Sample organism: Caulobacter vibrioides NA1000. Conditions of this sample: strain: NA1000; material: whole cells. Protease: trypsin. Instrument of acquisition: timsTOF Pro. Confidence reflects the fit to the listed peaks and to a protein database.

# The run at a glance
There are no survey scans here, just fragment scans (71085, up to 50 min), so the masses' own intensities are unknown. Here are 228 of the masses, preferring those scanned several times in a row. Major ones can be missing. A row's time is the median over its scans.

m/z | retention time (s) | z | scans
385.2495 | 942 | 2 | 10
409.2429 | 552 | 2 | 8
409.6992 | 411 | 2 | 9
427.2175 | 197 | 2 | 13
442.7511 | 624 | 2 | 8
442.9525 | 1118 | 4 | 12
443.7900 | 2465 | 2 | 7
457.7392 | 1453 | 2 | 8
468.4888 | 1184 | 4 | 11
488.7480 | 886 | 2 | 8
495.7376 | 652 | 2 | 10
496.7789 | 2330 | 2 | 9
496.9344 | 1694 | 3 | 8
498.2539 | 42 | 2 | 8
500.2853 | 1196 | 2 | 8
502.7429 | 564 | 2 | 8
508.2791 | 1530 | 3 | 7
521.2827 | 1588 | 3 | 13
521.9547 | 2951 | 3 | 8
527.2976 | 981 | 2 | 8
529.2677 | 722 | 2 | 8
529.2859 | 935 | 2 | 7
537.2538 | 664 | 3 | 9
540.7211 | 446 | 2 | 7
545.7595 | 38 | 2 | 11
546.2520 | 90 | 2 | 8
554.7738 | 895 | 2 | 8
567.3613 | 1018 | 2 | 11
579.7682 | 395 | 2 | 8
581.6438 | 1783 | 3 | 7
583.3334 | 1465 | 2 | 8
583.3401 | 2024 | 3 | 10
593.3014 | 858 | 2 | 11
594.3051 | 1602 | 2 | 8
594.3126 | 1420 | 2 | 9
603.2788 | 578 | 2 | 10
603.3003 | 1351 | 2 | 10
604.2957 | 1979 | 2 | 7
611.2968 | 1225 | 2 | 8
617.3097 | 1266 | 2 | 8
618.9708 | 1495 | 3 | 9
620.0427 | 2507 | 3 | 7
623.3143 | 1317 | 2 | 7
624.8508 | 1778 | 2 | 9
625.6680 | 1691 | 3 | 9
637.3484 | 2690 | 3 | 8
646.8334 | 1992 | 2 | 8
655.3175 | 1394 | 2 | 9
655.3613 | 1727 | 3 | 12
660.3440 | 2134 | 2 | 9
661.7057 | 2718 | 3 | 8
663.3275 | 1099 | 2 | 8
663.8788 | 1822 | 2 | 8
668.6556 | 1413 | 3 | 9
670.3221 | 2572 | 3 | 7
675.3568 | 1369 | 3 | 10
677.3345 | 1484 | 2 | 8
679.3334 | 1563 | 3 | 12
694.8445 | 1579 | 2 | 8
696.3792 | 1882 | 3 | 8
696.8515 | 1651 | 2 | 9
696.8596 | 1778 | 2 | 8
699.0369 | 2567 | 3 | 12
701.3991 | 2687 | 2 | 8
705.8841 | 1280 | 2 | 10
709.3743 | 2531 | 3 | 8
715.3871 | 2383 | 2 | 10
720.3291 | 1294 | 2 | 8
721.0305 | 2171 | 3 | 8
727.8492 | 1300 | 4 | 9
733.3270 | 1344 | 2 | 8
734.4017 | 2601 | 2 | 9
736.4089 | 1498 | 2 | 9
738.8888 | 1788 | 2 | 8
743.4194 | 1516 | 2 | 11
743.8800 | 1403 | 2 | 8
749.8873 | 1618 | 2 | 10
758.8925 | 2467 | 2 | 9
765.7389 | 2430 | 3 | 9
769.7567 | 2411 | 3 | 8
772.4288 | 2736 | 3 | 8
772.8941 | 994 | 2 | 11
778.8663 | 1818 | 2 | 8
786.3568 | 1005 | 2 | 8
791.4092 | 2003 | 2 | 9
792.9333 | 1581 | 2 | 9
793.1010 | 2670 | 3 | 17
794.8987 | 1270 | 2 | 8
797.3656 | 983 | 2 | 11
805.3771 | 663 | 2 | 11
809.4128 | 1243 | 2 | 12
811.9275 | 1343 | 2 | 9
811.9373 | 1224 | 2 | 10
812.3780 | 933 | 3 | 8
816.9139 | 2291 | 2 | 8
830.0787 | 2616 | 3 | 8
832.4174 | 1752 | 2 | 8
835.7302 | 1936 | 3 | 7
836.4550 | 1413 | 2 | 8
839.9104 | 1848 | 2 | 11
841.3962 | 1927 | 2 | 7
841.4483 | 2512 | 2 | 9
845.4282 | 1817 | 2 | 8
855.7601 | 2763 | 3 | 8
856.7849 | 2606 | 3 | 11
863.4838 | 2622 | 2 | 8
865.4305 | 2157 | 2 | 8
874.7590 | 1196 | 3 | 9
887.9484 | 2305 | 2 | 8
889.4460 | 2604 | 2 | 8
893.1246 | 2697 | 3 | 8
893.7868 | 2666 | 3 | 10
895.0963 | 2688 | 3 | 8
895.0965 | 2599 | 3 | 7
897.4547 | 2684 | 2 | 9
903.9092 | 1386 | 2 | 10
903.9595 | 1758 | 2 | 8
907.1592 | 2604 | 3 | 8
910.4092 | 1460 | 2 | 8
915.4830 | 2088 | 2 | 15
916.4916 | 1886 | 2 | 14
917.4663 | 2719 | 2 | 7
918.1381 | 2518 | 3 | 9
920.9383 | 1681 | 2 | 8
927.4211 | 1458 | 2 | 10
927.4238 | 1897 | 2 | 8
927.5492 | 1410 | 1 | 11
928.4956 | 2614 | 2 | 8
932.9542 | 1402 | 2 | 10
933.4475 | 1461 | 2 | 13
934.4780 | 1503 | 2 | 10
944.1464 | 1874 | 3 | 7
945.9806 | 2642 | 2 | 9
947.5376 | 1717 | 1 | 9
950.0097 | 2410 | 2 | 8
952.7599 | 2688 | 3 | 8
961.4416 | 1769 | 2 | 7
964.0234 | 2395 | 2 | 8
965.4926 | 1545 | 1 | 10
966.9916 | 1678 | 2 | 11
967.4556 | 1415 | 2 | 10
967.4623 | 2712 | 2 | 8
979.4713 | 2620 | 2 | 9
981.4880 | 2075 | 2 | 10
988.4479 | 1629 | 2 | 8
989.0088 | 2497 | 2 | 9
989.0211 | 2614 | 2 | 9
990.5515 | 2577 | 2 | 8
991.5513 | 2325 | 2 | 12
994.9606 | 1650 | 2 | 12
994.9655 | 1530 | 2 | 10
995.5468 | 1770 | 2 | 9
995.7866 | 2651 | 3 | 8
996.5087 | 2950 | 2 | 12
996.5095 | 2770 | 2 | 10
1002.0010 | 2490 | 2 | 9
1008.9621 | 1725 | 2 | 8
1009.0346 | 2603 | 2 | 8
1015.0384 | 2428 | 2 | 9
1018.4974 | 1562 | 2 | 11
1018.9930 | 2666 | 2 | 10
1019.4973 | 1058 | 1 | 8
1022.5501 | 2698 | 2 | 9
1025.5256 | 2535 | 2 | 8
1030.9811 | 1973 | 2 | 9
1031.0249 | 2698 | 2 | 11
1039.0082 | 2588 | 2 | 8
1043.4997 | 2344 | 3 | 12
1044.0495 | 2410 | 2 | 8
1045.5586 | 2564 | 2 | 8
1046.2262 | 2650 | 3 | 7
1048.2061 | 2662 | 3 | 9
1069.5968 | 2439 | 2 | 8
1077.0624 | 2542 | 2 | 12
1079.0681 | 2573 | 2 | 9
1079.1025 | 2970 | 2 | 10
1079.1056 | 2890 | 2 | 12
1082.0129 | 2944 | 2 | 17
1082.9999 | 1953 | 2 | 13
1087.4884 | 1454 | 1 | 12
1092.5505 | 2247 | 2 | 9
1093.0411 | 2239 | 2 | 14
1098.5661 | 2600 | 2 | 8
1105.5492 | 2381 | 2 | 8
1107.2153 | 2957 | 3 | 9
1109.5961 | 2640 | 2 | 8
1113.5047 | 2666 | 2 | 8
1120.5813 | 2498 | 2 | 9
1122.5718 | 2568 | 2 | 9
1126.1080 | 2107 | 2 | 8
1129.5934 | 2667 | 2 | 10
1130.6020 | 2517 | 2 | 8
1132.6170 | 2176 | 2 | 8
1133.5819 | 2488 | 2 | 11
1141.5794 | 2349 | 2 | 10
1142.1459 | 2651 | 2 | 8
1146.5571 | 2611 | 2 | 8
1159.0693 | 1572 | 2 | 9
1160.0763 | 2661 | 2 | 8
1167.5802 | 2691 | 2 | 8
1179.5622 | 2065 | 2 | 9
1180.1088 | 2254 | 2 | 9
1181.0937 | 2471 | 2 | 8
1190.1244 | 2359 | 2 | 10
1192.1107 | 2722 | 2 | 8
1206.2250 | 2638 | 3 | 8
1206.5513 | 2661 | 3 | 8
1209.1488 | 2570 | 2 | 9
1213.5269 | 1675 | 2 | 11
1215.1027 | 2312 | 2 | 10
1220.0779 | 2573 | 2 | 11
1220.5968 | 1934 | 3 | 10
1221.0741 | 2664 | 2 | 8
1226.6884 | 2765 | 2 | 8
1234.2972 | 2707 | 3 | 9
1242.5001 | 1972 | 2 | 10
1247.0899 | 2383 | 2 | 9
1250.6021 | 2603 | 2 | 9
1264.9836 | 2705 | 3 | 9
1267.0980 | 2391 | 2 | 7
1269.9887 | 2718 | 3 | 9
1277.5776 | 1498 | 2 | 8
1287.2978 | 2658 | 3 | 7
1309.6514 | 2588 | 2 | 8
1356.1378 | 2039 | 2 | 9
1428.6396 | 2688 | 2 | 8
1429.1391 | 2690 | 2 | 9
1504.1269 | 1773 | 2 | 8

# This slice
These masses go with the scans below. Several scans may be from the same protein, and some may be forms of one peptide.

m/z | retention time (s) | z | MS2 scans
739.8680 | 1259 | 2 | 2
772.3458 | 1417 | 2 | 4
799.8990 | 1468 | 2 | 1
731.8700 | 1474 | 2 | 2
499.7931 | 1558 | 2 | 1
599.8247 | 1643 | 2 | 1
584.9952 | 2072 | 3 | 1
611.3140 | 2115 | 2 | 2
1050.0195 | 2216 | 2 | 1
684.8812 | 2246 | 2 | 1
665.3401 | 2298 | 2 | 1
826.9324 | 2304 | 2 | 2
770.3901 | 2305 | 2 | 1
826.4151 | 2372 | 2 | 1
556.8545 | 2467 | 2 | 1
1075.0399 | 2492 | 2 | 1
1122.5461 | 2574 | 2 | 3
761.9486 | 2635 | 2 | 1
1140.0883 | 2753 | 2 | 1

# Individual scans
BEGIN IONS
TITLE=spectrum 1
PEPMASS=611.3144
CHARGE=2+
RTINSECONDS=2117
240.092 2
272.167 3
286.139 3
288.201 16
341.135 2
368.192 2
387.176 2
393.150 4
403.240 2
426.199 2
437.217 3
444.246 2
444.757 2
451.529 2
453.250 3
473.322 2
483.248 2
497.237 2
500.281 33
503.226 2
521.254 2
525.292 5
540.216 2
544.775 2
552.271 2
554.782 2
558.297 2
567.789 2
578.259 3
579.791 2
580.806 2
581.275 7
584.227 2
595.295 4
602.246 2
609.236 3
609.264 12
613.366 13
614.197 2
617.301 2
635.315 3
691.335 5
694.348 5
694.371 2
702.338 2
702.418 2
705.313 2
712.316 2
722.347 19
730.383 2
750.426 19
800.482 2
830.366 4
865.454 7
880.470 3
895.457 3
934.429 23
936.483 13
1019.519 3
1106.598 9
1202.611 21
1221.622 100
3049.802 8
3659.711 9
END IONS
Fragment ions: 286.139 (b3), 288.201 (y2), 437.217 (int LADH), 500.281 (y4), 525.292 (y9(2+)), 609.264 (b6), 613.366 (y5), 694.348 (a7), 722.347 (b7), 750.426 (y6), 865.454 (y7), 934.429 (b9), 936.483 (y8), 1106.598 (y10), 1221.622 (precursor)
Shortlist:
1. DGLADHLPDLR (99%)

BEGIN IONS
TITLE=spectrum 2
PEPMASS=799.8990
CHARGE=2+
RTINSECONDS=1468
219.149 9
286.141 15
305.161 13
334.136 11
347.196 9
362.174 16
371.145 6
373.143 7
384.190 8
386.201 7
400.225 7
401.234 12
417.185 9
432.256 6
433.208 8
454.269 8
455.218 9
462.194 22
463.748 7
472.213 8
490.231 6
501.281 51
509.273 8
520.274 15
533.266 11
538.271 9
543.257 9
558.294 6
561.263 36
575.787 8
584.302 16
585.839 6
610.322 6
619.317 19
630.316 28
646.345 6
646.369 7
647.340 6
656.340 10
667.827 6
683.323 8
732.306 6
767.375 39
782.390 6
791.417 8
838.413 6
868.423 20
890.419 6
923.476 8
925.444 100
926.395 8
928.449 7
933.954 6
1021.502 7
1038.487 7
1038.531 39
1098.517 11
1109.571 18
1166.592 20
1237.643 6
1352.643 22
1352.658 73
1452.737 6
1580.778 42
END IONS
Fragment ions: 219.149 (a2), 286.141 (int VDA), 362.174 (b3), 400.225 (y3), 433.208 (b4), 472.213 (b5-H2O), 490.231 (b5), 501.281 (y4), 543.257 (b6-H2O), 561.263 (b6), 610.322 (y12-H2O(2+)), 619.317 (y12(2+)), 630.316 (y5), 656.340 (b7-H2O), 667.827 (y13-H2O(2+)), 767.375 (y6), 868.423 (y7), 925.444 (y8), 1021.502 (y9-NH3), 1038.531 (y9), 1098.517 (b11), 1109.571 (y10), 1166.592 (y11), 1237.643 (y12), 1352.658 (y13)
Shortlist:
1. FVDAGAIGTHETPQR (99%)

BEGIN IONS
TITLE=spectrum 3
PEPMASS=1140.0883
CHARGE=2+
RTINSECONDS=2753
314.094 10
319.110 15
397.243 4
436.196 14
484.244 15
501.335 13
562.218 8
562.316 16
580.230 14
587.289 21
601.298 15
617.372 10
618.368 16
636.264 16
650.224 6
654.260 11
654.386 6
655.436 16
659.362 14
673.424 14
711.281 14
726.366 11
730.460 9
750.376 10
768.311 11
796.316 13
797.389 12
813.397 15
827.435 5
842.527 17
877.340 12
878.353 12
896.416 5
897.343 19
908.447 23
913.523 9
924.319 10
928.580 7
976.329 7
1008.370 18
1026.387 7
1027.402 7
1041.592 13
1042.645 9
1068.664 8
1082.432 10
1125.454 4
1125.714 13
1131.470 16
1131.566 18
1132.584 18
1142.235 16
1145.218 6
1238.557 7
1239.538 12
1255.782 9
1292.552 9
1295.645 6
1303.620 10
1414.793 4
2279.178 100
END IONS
Fragment ions: 501.335 (y5), 562.218 (b5-H2O), 580.230 (b5), 842.527 (y8), 897.343 (b8), 1008.370 (b9-H2O), 1026.387 (b9), 1125.454 (b10), 1131.566 (precursor-NH3(2+)), 1238.557 (b11)
Shortlist:
1. TFESDTDTEVIAQLIDVALAK (90%)

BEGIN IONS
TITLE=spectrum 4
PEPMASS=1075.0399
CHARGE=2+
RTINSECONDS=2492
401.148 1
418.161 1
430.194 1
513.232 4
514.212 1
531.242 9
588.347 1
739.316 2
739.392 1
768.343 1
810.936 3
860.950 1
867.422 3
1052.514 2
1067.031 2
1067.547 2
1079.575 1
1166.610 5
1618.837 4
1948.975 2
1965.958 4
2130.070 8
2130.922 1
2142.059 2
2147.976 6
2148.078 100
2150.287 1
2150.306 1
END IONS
Fragment ions: 430.194 (b4), 513.232 (b5-H2O), 514.212 (b5-NH3), 531.242 (b5), 867.422 (y7), 1079.575 (y9), 1166.610 (y10), 1618.837 (y15), 1948.975 (y18)
Shortlist:
1. LSDNTPQGGISLVETSFEVR (90%)

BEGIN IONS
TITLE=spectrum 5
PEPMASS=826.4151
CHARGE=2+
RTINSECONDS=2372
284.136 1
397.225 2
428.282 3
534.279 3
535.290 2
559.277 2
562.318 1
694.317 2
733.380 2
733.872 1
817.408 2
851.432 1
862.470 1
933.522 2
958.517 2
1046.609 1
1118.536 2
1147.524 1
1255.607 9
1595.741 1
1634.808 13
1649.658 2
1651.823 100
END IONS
Fragment ions: 284.136 (b2), 397.225 (b3), 534.279 (b4), 562.318 (y6), 694.317 (b5), 733.380 (y14(2+)), 817.408 (precursor-H2O(2+)), 958.517 (y10), 1118.536 (y11), 1147.524 (b10), 1255.607 (y12), 1651.823 (precursor)
Shortlist:
1. WPIHC[+57.0215]GPEIGVASTK (99%)

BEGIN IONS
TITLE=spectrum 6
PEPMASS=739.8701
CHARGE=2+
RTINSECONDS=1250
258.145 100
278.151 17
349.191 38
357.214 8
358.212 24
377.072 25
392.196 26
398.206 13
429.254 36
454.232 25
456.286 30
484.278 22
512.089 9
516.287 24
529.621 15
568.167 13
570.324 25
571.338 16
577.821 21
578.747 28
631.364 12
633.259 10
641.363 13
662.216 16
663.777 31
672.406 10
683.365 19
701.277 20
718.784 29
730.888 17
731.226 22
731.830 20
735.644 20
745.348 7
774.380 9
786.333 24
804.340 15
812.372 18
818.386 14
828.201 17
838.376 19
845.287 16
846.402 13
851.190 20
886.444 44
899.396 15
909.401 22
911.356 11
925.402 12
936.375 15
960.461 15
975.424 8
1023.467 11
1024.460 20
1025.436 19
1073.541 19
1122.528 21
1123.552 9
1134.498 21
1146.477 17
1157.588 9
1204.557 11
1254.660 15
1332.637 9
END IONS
Fragment ions: 258.145 (b3), 357.214 (b4), 456.286 (b5), 570.324 (b6), 641.363 (b7), 774.380 (y7-CH4SO), 838.376 (y7), 909.401 (y8), 1023.467 (y9), 1122.528 (y10), 1157.588 (y11-CH4SO), 1204.557 (y11-NH3)
Shortlist:
1. SAVVVNAQESTM[+15.9949]AR (90%)

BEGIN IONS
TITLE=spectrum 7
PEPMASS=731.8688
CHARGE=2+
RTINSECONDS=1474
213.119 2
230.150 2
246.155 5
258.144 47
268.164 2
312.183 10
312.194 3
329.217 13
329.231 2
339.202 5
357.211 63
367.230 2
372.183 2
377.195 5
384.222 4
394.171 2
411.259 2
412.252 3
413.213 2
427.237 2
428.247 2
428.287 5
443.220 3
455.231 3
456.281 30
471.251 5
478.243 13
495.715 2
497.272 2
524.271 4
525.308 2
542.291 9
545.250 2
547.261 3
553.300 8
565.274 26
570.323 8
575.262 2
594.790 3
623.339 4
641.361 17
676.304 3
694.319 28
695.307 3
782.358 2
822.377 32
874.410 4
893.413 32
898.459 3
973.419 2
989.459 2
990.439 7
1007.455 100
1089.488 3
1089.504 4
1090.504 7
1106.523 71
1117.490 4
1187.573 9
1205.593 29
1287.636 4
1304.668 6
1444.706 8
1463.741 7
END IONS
Compared with scan 6, this peptide measures about 16.00 Da lighter. Recurring here: scan 6's b3, b4, b5, b6 and b7. Moved by the same mass: that scan's y7 to 822.377, y8 to 893.413, y9 to 1007.455, y10 to 1106.523.
Fragment ions: 230.150 (a3), 246.155 (y2), 258.144 (b3), 329.217 (a4), 339.202 (b4-H2O), 357.211 (b4), 377.195 (y3), 384.222 (int VVNA), 412.252 (int VVVN), 413.213 (int VNAQ), 428.287 (a5), 456.281 (b5), 478.243 (y4), 495.715 (y9-NH3(2+)), 545.250 (y10-NH3(2+)), 547.261 (y5-H2O), 553.300 (b6-NH3), 565.274 (y5), 570.323 (b6), 594.790 (y11-NH3(2+)), 641.361 (b7), 676.304 (y6-H2O), 694.319 (y6), 822.377 (y7), 893.413 (y8), 898.459 (b9), 990.439 (y9-NH3), 1007.455 (y9), 1089.504 (y10-NH3), 1106.523 (y10), 1187.573 (y11-H2O), 1205.593 (y11), 1287.636 (y12-NH3), 1304.668 (y12)
Shortlist:
1. SAVVVNAQESTMAR (99%)

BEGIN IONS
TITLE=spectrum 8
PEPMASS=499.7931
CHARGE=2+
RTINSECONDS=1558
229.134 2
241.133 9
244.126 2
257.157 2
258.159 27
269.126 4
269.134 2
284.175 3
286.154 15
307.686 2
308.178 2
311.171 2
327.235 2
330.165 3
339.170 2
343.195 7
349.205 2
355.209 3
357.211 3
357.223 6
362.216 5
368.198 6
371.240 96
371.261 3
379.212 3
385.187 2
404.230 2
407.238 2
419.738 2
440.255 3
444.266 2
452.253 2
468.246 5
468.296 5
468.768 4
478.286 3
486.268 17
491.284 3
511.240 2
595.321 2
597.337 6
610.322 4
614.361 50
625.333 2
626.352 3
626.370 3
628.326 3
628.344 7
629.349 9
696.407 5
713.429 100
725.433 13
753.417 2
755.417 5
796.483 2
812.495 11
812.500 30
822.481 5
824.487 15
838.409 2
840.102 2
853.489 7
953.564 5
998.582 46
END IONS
Fragment ions: 257.157 (y2-NH3), 258.159 (a2), 286.154 (b2), 307.686 (y5(2+)), 343.195 (int VKD), 357.223 (y6(2+)), 371.240 (y3), 486.268 (y4), 491.284 (precursor-NH3(2+)), 597.337 (y5-NH3), 614.361 (y5), 628.344 (b5), 696.407 (y6-NH3), 713.429 (y6), 812.500 (y7), 998.582 (precursor)
Shortlist:
1. WVVKDPVR (99%)

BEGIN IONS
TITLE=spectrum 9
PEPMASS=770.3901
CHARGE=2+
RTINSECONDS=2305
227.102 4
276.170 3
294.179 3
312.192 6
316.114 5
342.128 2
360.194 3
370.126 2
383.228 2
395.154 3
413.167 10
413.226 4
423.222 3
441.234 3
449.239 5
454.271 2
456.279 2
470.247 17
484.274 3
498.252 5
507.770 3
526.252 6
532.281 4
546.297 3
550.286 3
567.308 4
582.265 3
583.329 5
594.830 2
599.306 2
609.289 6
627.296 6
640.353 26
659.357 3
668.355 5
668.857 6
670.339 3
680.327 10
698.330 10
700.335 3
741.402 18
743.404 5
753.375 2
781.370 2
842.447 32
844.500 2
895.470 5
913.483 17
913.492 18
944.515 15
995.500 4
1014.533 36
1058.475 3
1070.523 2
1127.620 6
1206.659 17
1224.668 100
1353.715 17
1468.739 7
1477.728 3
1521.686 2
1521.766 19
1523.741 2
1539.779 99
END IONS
Fragment ions: 227.102 (int EP), 276.170 (y2), 294.179 (int PLT-H2O), 312.192 (int PLT), 316.114 (b3), 342.128 (int DEP), 383.228 (int PLTA), 395.154 (b4-H2O), 413.167 (b4), 413.226 (y3), 441.234 (int EPLT), 470.247 (y4), 484.274 (int PLTAT), 498.252 (a5), 507.770 (y10(2+)), 526.252 (b5), 583.329 (y5), 599.306 (a6), 609.289 (b6-H2O), 627.296 (b6), 640.353 (y6), 668.355 (y13-H2O(2+)), 668.857 (y13-H2O(2+) iso1), 670.339 (a7), 680.327 (b7-H2O), 698.330 (b7), 741.402 (y7), 781.370 (b8-H2O), 842.447 (y8), 895.470 (y9-H2O), 913.483 (y9), 1014.533 (y10), 1127.620 (y11), 1206.659 (y12-H2O), 1224.668 (y12), 1353.715 (y13), 1468.739 (y14), 1539.779 (precursor)
Shortlist:
1. ADEPLTATTGIGHTR (99%)

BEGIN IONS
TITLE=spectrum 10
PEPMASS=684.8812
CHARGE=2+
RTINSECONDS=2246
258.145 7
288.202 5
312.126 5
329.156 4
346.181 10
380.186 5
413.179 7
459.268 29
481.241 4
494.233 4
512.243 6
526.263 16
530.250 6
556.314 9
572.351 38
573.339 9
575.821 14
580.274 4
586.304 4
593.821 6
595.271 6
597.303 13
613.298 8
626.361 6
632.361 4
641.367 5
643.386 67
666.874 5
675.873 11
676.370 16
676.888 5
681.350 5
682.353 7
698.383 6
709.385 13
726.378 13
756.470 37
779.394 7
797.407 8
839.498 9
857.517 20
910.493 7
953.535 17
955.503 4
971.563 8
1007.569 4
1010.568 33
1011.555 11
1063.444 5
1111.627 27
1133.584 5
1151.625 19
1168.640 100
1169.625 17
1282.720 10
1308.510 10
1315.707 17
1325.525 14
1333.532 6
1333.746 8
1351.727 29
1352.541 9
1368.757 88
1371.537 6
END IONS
Fragment ions: no assignments
Shortlist: unknown

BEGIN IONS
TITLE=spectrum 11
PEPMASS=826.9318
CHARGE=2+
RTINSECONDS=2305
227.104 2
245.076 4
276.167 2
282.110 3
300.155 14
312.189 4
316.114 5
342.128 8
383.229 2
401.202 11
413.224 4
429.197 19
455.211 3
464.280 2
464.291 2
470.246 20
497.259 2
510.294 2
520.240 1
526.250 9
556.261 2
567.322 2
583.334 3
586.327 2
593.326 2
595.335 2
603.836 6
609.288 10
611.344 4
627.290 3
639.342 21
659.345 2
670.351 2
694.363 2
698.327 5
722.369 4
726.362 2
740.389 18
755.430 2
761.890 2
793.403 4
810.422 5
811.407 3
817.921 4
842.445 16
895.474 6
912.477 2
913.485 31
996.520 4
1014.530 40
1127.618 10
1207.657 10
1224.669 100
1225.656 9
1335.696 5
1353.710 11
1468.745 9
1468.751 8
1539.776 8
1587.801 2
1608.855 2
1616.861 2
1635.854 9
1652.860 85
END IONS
Relative to scan 9, this peptide measures about 113.08 Da heavier. The peaks in common include that scan's y5, y8, y9, y10, y11, y12, y13 and y14. Shifted by that mass: scan 9's b3 to 429.197 (b4 here), b4 to 526.250 (b5 here), b5 to 639.342 (b6 here), b6 to 740.389 (b7 here), b7 to 811.407 (b8 here).
Fragment ions: 227.104 (int EP), 245.076 (int DE), 276.167 (y2), 300.155 (b3), 312.189 (int PLT), 316.114 (int ADE), 342.128 (int DEP), 383.229 (int PLTA), 401.202 (a4), 413.224 (y3), 429.197 (b4), 455.211 (int DEPL), 470.246 (y4), 526.250 (b5), 583.334 (y5), 603.836 (y12-H2O(2+)), 611.344 (a6), 639.342 (b6), 722.369 (b7-H2O), 726.362 (y14-NH3(2+)), 740.389 (b7), 761.890 (y15-NH3(2+)), 793.403 (b8-H2O), 811.407 (b8), 817.921 (precursor-H2O(2+)), 842.445 (y8), 895.474 (y9-H2O), 912.477 (b9), 913.485 (y9), 996.520 (y10-H2O), 1014.530 (y10), 1127.618 (y11), 1207.657 (y12-NH3), 1224.669 (y12), 1335.696 (y13-H2O), 1353.710 (y13), 1468.745 (y14), 1539.776 (y15), 1652.860 (precursor)
Shortlist:
1. LADEPLTATTGIGHTR (99%)

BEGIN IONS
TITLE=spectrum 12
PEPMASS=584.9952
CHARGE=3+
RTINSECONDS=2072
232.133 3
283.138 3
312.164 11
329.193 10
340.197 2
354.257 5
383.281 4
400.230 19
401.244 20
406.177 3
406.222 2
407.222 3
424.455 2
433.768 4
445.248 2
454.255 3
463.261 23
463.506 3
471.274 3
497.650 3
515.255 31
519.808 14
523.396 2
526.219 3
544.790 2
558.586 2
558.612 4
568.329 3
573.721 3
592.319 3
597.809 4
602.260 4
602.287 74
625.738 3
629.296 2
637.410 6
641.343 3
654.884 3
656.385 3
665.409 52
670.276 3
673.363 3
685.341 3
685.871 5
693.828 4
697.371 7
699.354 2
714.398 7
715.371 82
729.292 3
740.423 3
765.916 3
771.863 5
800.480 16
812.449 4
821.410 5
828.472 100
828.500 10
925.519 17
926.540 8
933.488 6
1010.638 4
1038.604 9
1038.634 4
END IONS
Fragment ions: 283.138 (int PAN), 312.164 (y3-NH3), 329.193 (y3), 383.281 (b3), 400.230 (y4), 406.222 (b7-NH3(2+)), 454.255 (b8-H2O(2+)), 463.261 (b8(2+)), 515.255 (y5), 519.808 (b9(2+)), 544.790 (y10(2+)), 602.287 (y6), 637.410 (a6), 665.409 (b6), 697.371 (y7-H2O), 715.371 (y7), 800.480 (a7), 828.472 (b7), 925.519 (b8), 1038.604 (b9)
Shortlist:
1. LIRPANYPILSDAPGR (99%)

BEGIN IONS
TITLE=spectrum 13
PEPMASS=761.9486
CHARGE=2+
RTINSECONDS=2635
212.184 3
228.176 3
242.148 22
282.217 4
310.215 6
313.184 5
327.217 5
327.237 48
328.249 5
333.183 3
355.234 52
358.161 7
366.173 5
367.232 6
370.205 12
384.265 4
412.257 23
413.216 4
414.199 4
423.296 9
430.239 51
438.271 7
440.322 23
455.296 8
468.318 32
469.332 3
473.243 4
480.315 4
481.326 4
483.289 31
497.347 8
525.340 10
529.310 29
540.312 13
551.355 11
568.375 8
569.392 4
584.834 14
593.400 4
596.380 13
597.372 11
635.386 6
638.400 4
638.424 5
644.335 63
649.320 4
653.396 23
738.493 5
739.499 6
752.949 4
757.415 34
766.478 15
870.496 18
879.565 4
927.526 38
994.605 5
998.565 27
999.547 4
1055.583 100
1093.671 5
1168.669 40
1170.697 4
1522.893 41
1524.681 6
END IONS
Fragment ions: 242.148 (b3), 327.237 (a4), 333.183 (y3), 355.234 (b4), 413.216 (y4-NH3), 430.239 (y4), 440.322 (a5), 468.318 (b5), 497.347 (a6), 525.340 (b6), 529.310 (y5), 584.834 (y12(2+)), 596.380 (b7), 635.386 (b8-H2O), 644.335 (y6), 653.396 (b8), 752.949 (precursor-H2O(2+)), 757.415 (y7), 766.478 (b9), 870.496 (y8), 879.565 (b10), 927.526 (y9), 994.605 (b11), 998.565 (y10), 1055.583 (y11), 1093.671 (b12), 1168.669 (y12), 1522.893 (precursor)
Shortlist:
1. LGAILGAGLLDVPASR (99%)

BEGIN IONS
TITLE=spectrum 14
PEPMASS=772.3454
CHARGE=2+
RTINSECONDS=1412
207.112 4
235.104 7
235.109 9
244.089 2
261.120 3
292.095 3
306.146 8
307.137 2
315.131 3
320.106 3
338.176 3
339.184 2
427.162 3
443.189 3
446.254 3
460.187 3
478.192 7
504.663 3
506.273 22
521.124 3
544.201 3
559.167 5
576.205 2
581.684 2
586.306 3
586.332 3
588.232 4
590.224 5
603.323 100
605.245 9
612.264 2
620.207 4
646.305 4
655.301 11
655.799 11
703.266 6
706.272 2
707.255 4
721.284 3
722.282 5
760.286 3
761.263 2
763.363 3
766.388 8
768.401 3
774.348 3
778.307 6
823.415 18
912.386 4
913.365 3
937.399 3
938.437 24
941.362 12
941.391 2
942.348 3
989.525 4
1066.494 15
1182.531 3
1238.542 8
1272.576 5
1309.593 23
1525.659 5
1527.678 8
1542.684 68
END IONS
Fragment ions: no assignments
Shortlist: unknown
Seems to contain ions of: YAAGDQNGYPPAYR [z=2] - 235.109 (b2), 306.146 (b3), 478.192 (b5), 506.273 (y4), 603.323 (y5), 766.388 (y6), 823.415 (y7)

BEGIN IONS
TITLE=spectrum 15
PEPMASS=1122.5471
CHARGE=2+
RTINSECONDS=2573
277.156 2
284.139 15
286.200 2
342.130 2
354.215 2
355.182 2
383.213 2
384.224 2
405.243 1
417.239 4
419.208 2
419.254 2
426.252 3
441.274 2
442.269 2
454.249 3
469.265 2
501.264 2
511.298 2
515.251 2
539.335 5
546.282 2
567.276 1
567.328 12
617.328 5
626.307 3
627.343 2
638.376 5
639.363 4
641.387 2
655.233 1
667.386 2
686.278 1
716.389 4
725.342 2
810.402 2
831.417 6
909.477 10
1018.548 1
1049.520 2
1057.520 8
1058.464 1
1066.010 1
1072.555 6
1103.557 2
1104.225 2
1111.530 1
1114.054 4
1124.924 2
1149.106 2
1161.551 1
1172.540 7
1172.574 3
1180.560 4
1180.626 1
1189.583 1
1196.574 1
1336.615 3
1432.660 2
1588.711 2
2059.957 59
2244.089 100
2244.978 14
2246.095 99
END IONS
Fragment ions: 342.130 (int DPE), 417.239 (y3), 539.335 (a5), 546.282 (y4), 567.328 (b5), 617.328 (y5), 638.376 (b6), 716.389 (y6), 810.402 (b8), 831.417 (y7), 909.477 (b9), 1057.520 (y9), 1066.010 (y19(2+)), 1072.555 (b10), 1172.540 (y10), 1588.711 (y14-H2O), 2059.957 (y18), 2244.089 (precursor)
Shortlist:
1. LAPWVAGDVYDPEDVAELER (99%)

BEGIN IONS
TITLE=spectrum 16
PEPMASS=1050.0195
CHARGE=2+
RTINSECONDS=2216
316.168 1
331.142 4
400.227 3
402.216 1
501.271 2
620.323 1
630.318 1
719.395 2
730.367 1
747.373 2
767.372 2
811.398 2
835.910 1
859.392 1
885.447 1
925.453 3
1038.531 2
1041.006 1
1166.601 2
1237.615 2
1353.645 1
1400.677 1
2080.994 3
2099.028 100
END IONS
Compared with scan 2, the neutral mass is about 500.24 Da heavier. Recurring here: scan 2's y3, y4, y5, y6, y8, y9, y11 and y12.
Fragment ions: 331.142 (b3), 400.227 (y3), 501.271 (y4), 630.318 (y5), 747.373 (b7), 767.372 (y6), 925.453 (y8), 1038.531 (y9), 1041.006 (precursor-H2O(2+)), 1166.601 (y11), 1237.615 (y12), 2099.028 (precursor)
Shortlist:
1. WSGVAFVDAGAIGTHETPQR (99%)

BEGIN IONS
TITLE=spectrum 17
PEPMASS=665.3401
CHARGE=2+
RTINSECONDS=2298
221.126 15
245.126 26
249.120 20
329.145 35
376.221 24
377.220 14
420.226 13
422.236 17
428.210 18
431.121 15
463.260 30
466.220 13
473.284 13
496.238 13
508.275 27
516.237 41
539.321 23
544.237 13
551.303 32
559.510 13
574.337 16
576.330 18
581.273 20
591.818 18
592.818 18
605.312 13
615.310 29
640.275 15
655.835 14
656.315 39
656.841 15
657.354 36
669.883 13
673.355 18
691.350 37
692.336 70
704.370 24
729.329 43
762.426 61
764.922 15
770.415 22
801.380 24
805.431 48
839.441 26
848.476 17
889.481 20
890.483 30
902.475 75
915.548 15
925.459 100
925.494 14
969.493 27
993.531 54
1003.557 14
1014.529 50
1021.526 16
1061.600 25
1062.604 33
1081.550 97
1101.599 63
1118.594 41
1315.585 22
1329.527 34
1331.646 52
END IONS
Fragment ions: 221.126 (a2), 249.120 (b2), 376.221 (y3), 463.260 (y4), 576.330 (y5), 673.355 (y6-H2O), 691.350 (y6), 925.459 (y8), 1081.550 (y10)
Shortlist:
1. TFGVSFDLSQTK (99%)

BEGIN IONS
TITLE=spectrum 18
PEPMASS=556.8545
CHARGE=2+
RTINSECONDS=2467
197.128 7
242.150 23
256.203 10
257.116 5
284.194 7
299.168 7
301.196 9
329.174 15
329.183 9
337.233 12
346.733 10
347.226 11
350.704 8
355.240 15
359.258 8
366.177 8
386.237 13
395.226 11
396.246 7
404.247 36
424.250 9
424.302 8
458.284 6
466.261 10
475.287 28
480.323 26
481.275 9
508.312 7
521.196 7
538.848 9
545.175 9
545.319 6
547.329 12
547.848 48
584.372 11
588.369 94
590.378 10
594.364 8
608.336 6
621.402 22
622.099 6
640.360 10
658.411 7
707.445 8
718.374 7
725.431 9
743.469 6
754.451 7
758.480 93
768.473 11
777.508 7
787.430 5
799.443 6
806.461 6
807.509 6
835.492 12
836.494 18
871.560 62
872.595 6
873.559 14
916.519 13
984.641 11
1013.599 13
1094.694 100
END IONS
Fragment ions: 242.150 (b2), 284.194 (int ILG), 329.183 (int LAGS), 347.226 (y3), 355.240 (b3), 386.237 (y4-H2O), 395.226 (b4-NH3), 404.247 (y4), 475.287 (y5), 508.312 (b5-NH3), 547.848 (precursor-H2O(2+)), 588.369 (y6), 621.402 (b6-NH3), 758.480 (y8), 835.492 (b9-H2O), 836.494 (b9-NH3), 871.560 (y9), 984.641 (y10)
Shortlist:
1. QILGILAGSIK (99%)

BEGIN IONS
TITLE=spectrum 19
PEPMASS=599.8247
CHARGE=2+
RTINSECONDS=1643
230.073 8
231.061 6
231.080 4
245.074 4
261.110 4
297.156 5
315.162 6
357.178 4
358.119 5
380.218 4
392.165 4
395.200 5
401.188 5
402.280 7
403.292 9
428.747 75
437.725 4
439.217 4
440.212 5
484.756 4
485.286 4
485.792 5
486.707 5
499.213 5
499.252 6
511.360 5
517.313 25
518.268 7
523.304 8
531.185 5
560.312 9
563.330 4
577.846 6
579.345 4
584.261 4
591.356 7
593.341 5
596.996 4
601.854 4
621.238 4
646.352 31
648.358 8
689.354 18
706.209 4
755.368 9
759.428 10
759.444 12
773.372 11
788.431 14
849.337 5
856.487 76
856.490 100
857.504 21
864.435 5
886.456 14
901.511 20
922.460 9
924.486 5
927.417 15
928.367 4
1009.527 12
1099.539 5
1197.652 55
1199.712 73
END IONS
Fragment ions: 230.073 (b3), 315.162 (y5-NH3(2+)), 380.218 (y6(2+)), 402.280 (y3), 428.747 (y7(2+)), 440.212 (b5), 485.286 (y8(2+)), 485.792 (y8(2+) iso1), 517.313 (y4), 646.352 (y5), 759.428 (y6), 856.490 (y7)
Shortlist:
1. DGGIPLEDVKR (99%)

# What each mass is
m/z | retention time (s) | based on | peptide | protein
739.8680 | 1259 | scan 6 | SAVVVNAQESTM[+15.9949]AR | glmS
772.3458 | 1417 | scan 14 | unknown | -
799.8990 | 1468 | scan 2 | FVDAGAIGTHETPQR | Translocation and assembly module subunit TamA (A0A0H3C7Z3)
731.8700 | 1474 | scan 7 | SAVVVNAQESTMAR | glmS
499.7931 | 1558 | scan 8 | WVVKDPVR | Transporter, major facilitator superfamily (A0A0H3C6K2)
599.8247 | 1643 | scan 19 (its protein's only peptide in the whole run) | DGGIPLEDVKR | relB3 (rests on one peptide)
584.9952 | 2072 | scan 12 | LIRPANYPILSDAPGR | Metallophosphatase domain protein (A0A0H3CEN8)
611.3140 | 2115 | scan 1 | DGLADHLPDLR | Metallophosphatase domain protein (A0A0H3CEN8)
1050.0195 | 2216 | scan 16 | WSGVAFVDAGAIGTHETPQR | Translocation and assembly module subunit TamA (A0A0H3C7Z3)
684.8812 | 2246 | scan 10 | unknown | -
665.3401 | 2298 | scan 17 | TFGVSFDLSQTK | Translocation and assembly module subunit TamA (A0A0H3C7Z3)
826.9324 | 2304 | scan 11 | LADEPLTATTGIGHTR | glmS
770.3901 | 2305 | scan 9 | ADEPLTATTGIGHTR | glmS
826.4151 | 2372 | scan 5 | WPIHC[+57.0215]GPEIGVASTK | glmS
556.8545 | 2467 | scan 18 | QILGILAGSIK | Transporter, major facilitator superfamily (A0A0H3C6K2)
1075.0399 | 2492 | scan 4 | LSDNTPQGGISLVETSFEVR | Translocation and assembly module subunit TamA (A0A0H3C7Z3)
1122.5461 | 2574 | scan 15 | LAPWVAGDVYDPEDVAELER | Translocation and assembly module subunit TamA (A0A0H3C7Z3)
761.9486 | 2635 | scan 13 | LGAILGAGLLDVPASR | Translocation and assembly module subunit TamA (A0A0H3C7Z3)
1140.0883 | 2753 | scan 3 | TFESDTDTEVIAQLIDVALAK | glmS

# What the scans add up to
- Scans 1 and 12: 2 peptides of Metallophosphatase domain protein (CCNA_03353, A0A0H3CEN8). These scans cover residues 20-30 and 89-104 of its 277 residues.
- Scans 2, 4, 13, 15, 16 and 17: 6 peptides of Translocation and assembly module subunit TamA (CCNA_01675, A0A0H3C7Z3). These scans cover residues 213-232, 368-379, 465-480, 502-521 and 528-547 of its 594 residues.
- Scans 3, 5, 6, 7, 9 and 11: 5 peptides of Glutamine--fructose-6-phosphate aminotransferase [isomerizing] (glmS, Q9ABV2). These scans cover residues 58-73, 117-137, 366-379 and 385-399 of its 606 residues.
- Scans 8 and 18: 2 peptides of Transporter, major facilitator superfamily (CCNA_00339, A0A0H3C6K2). These scans cover residues 42-52 and 199-206 of its 438 residues.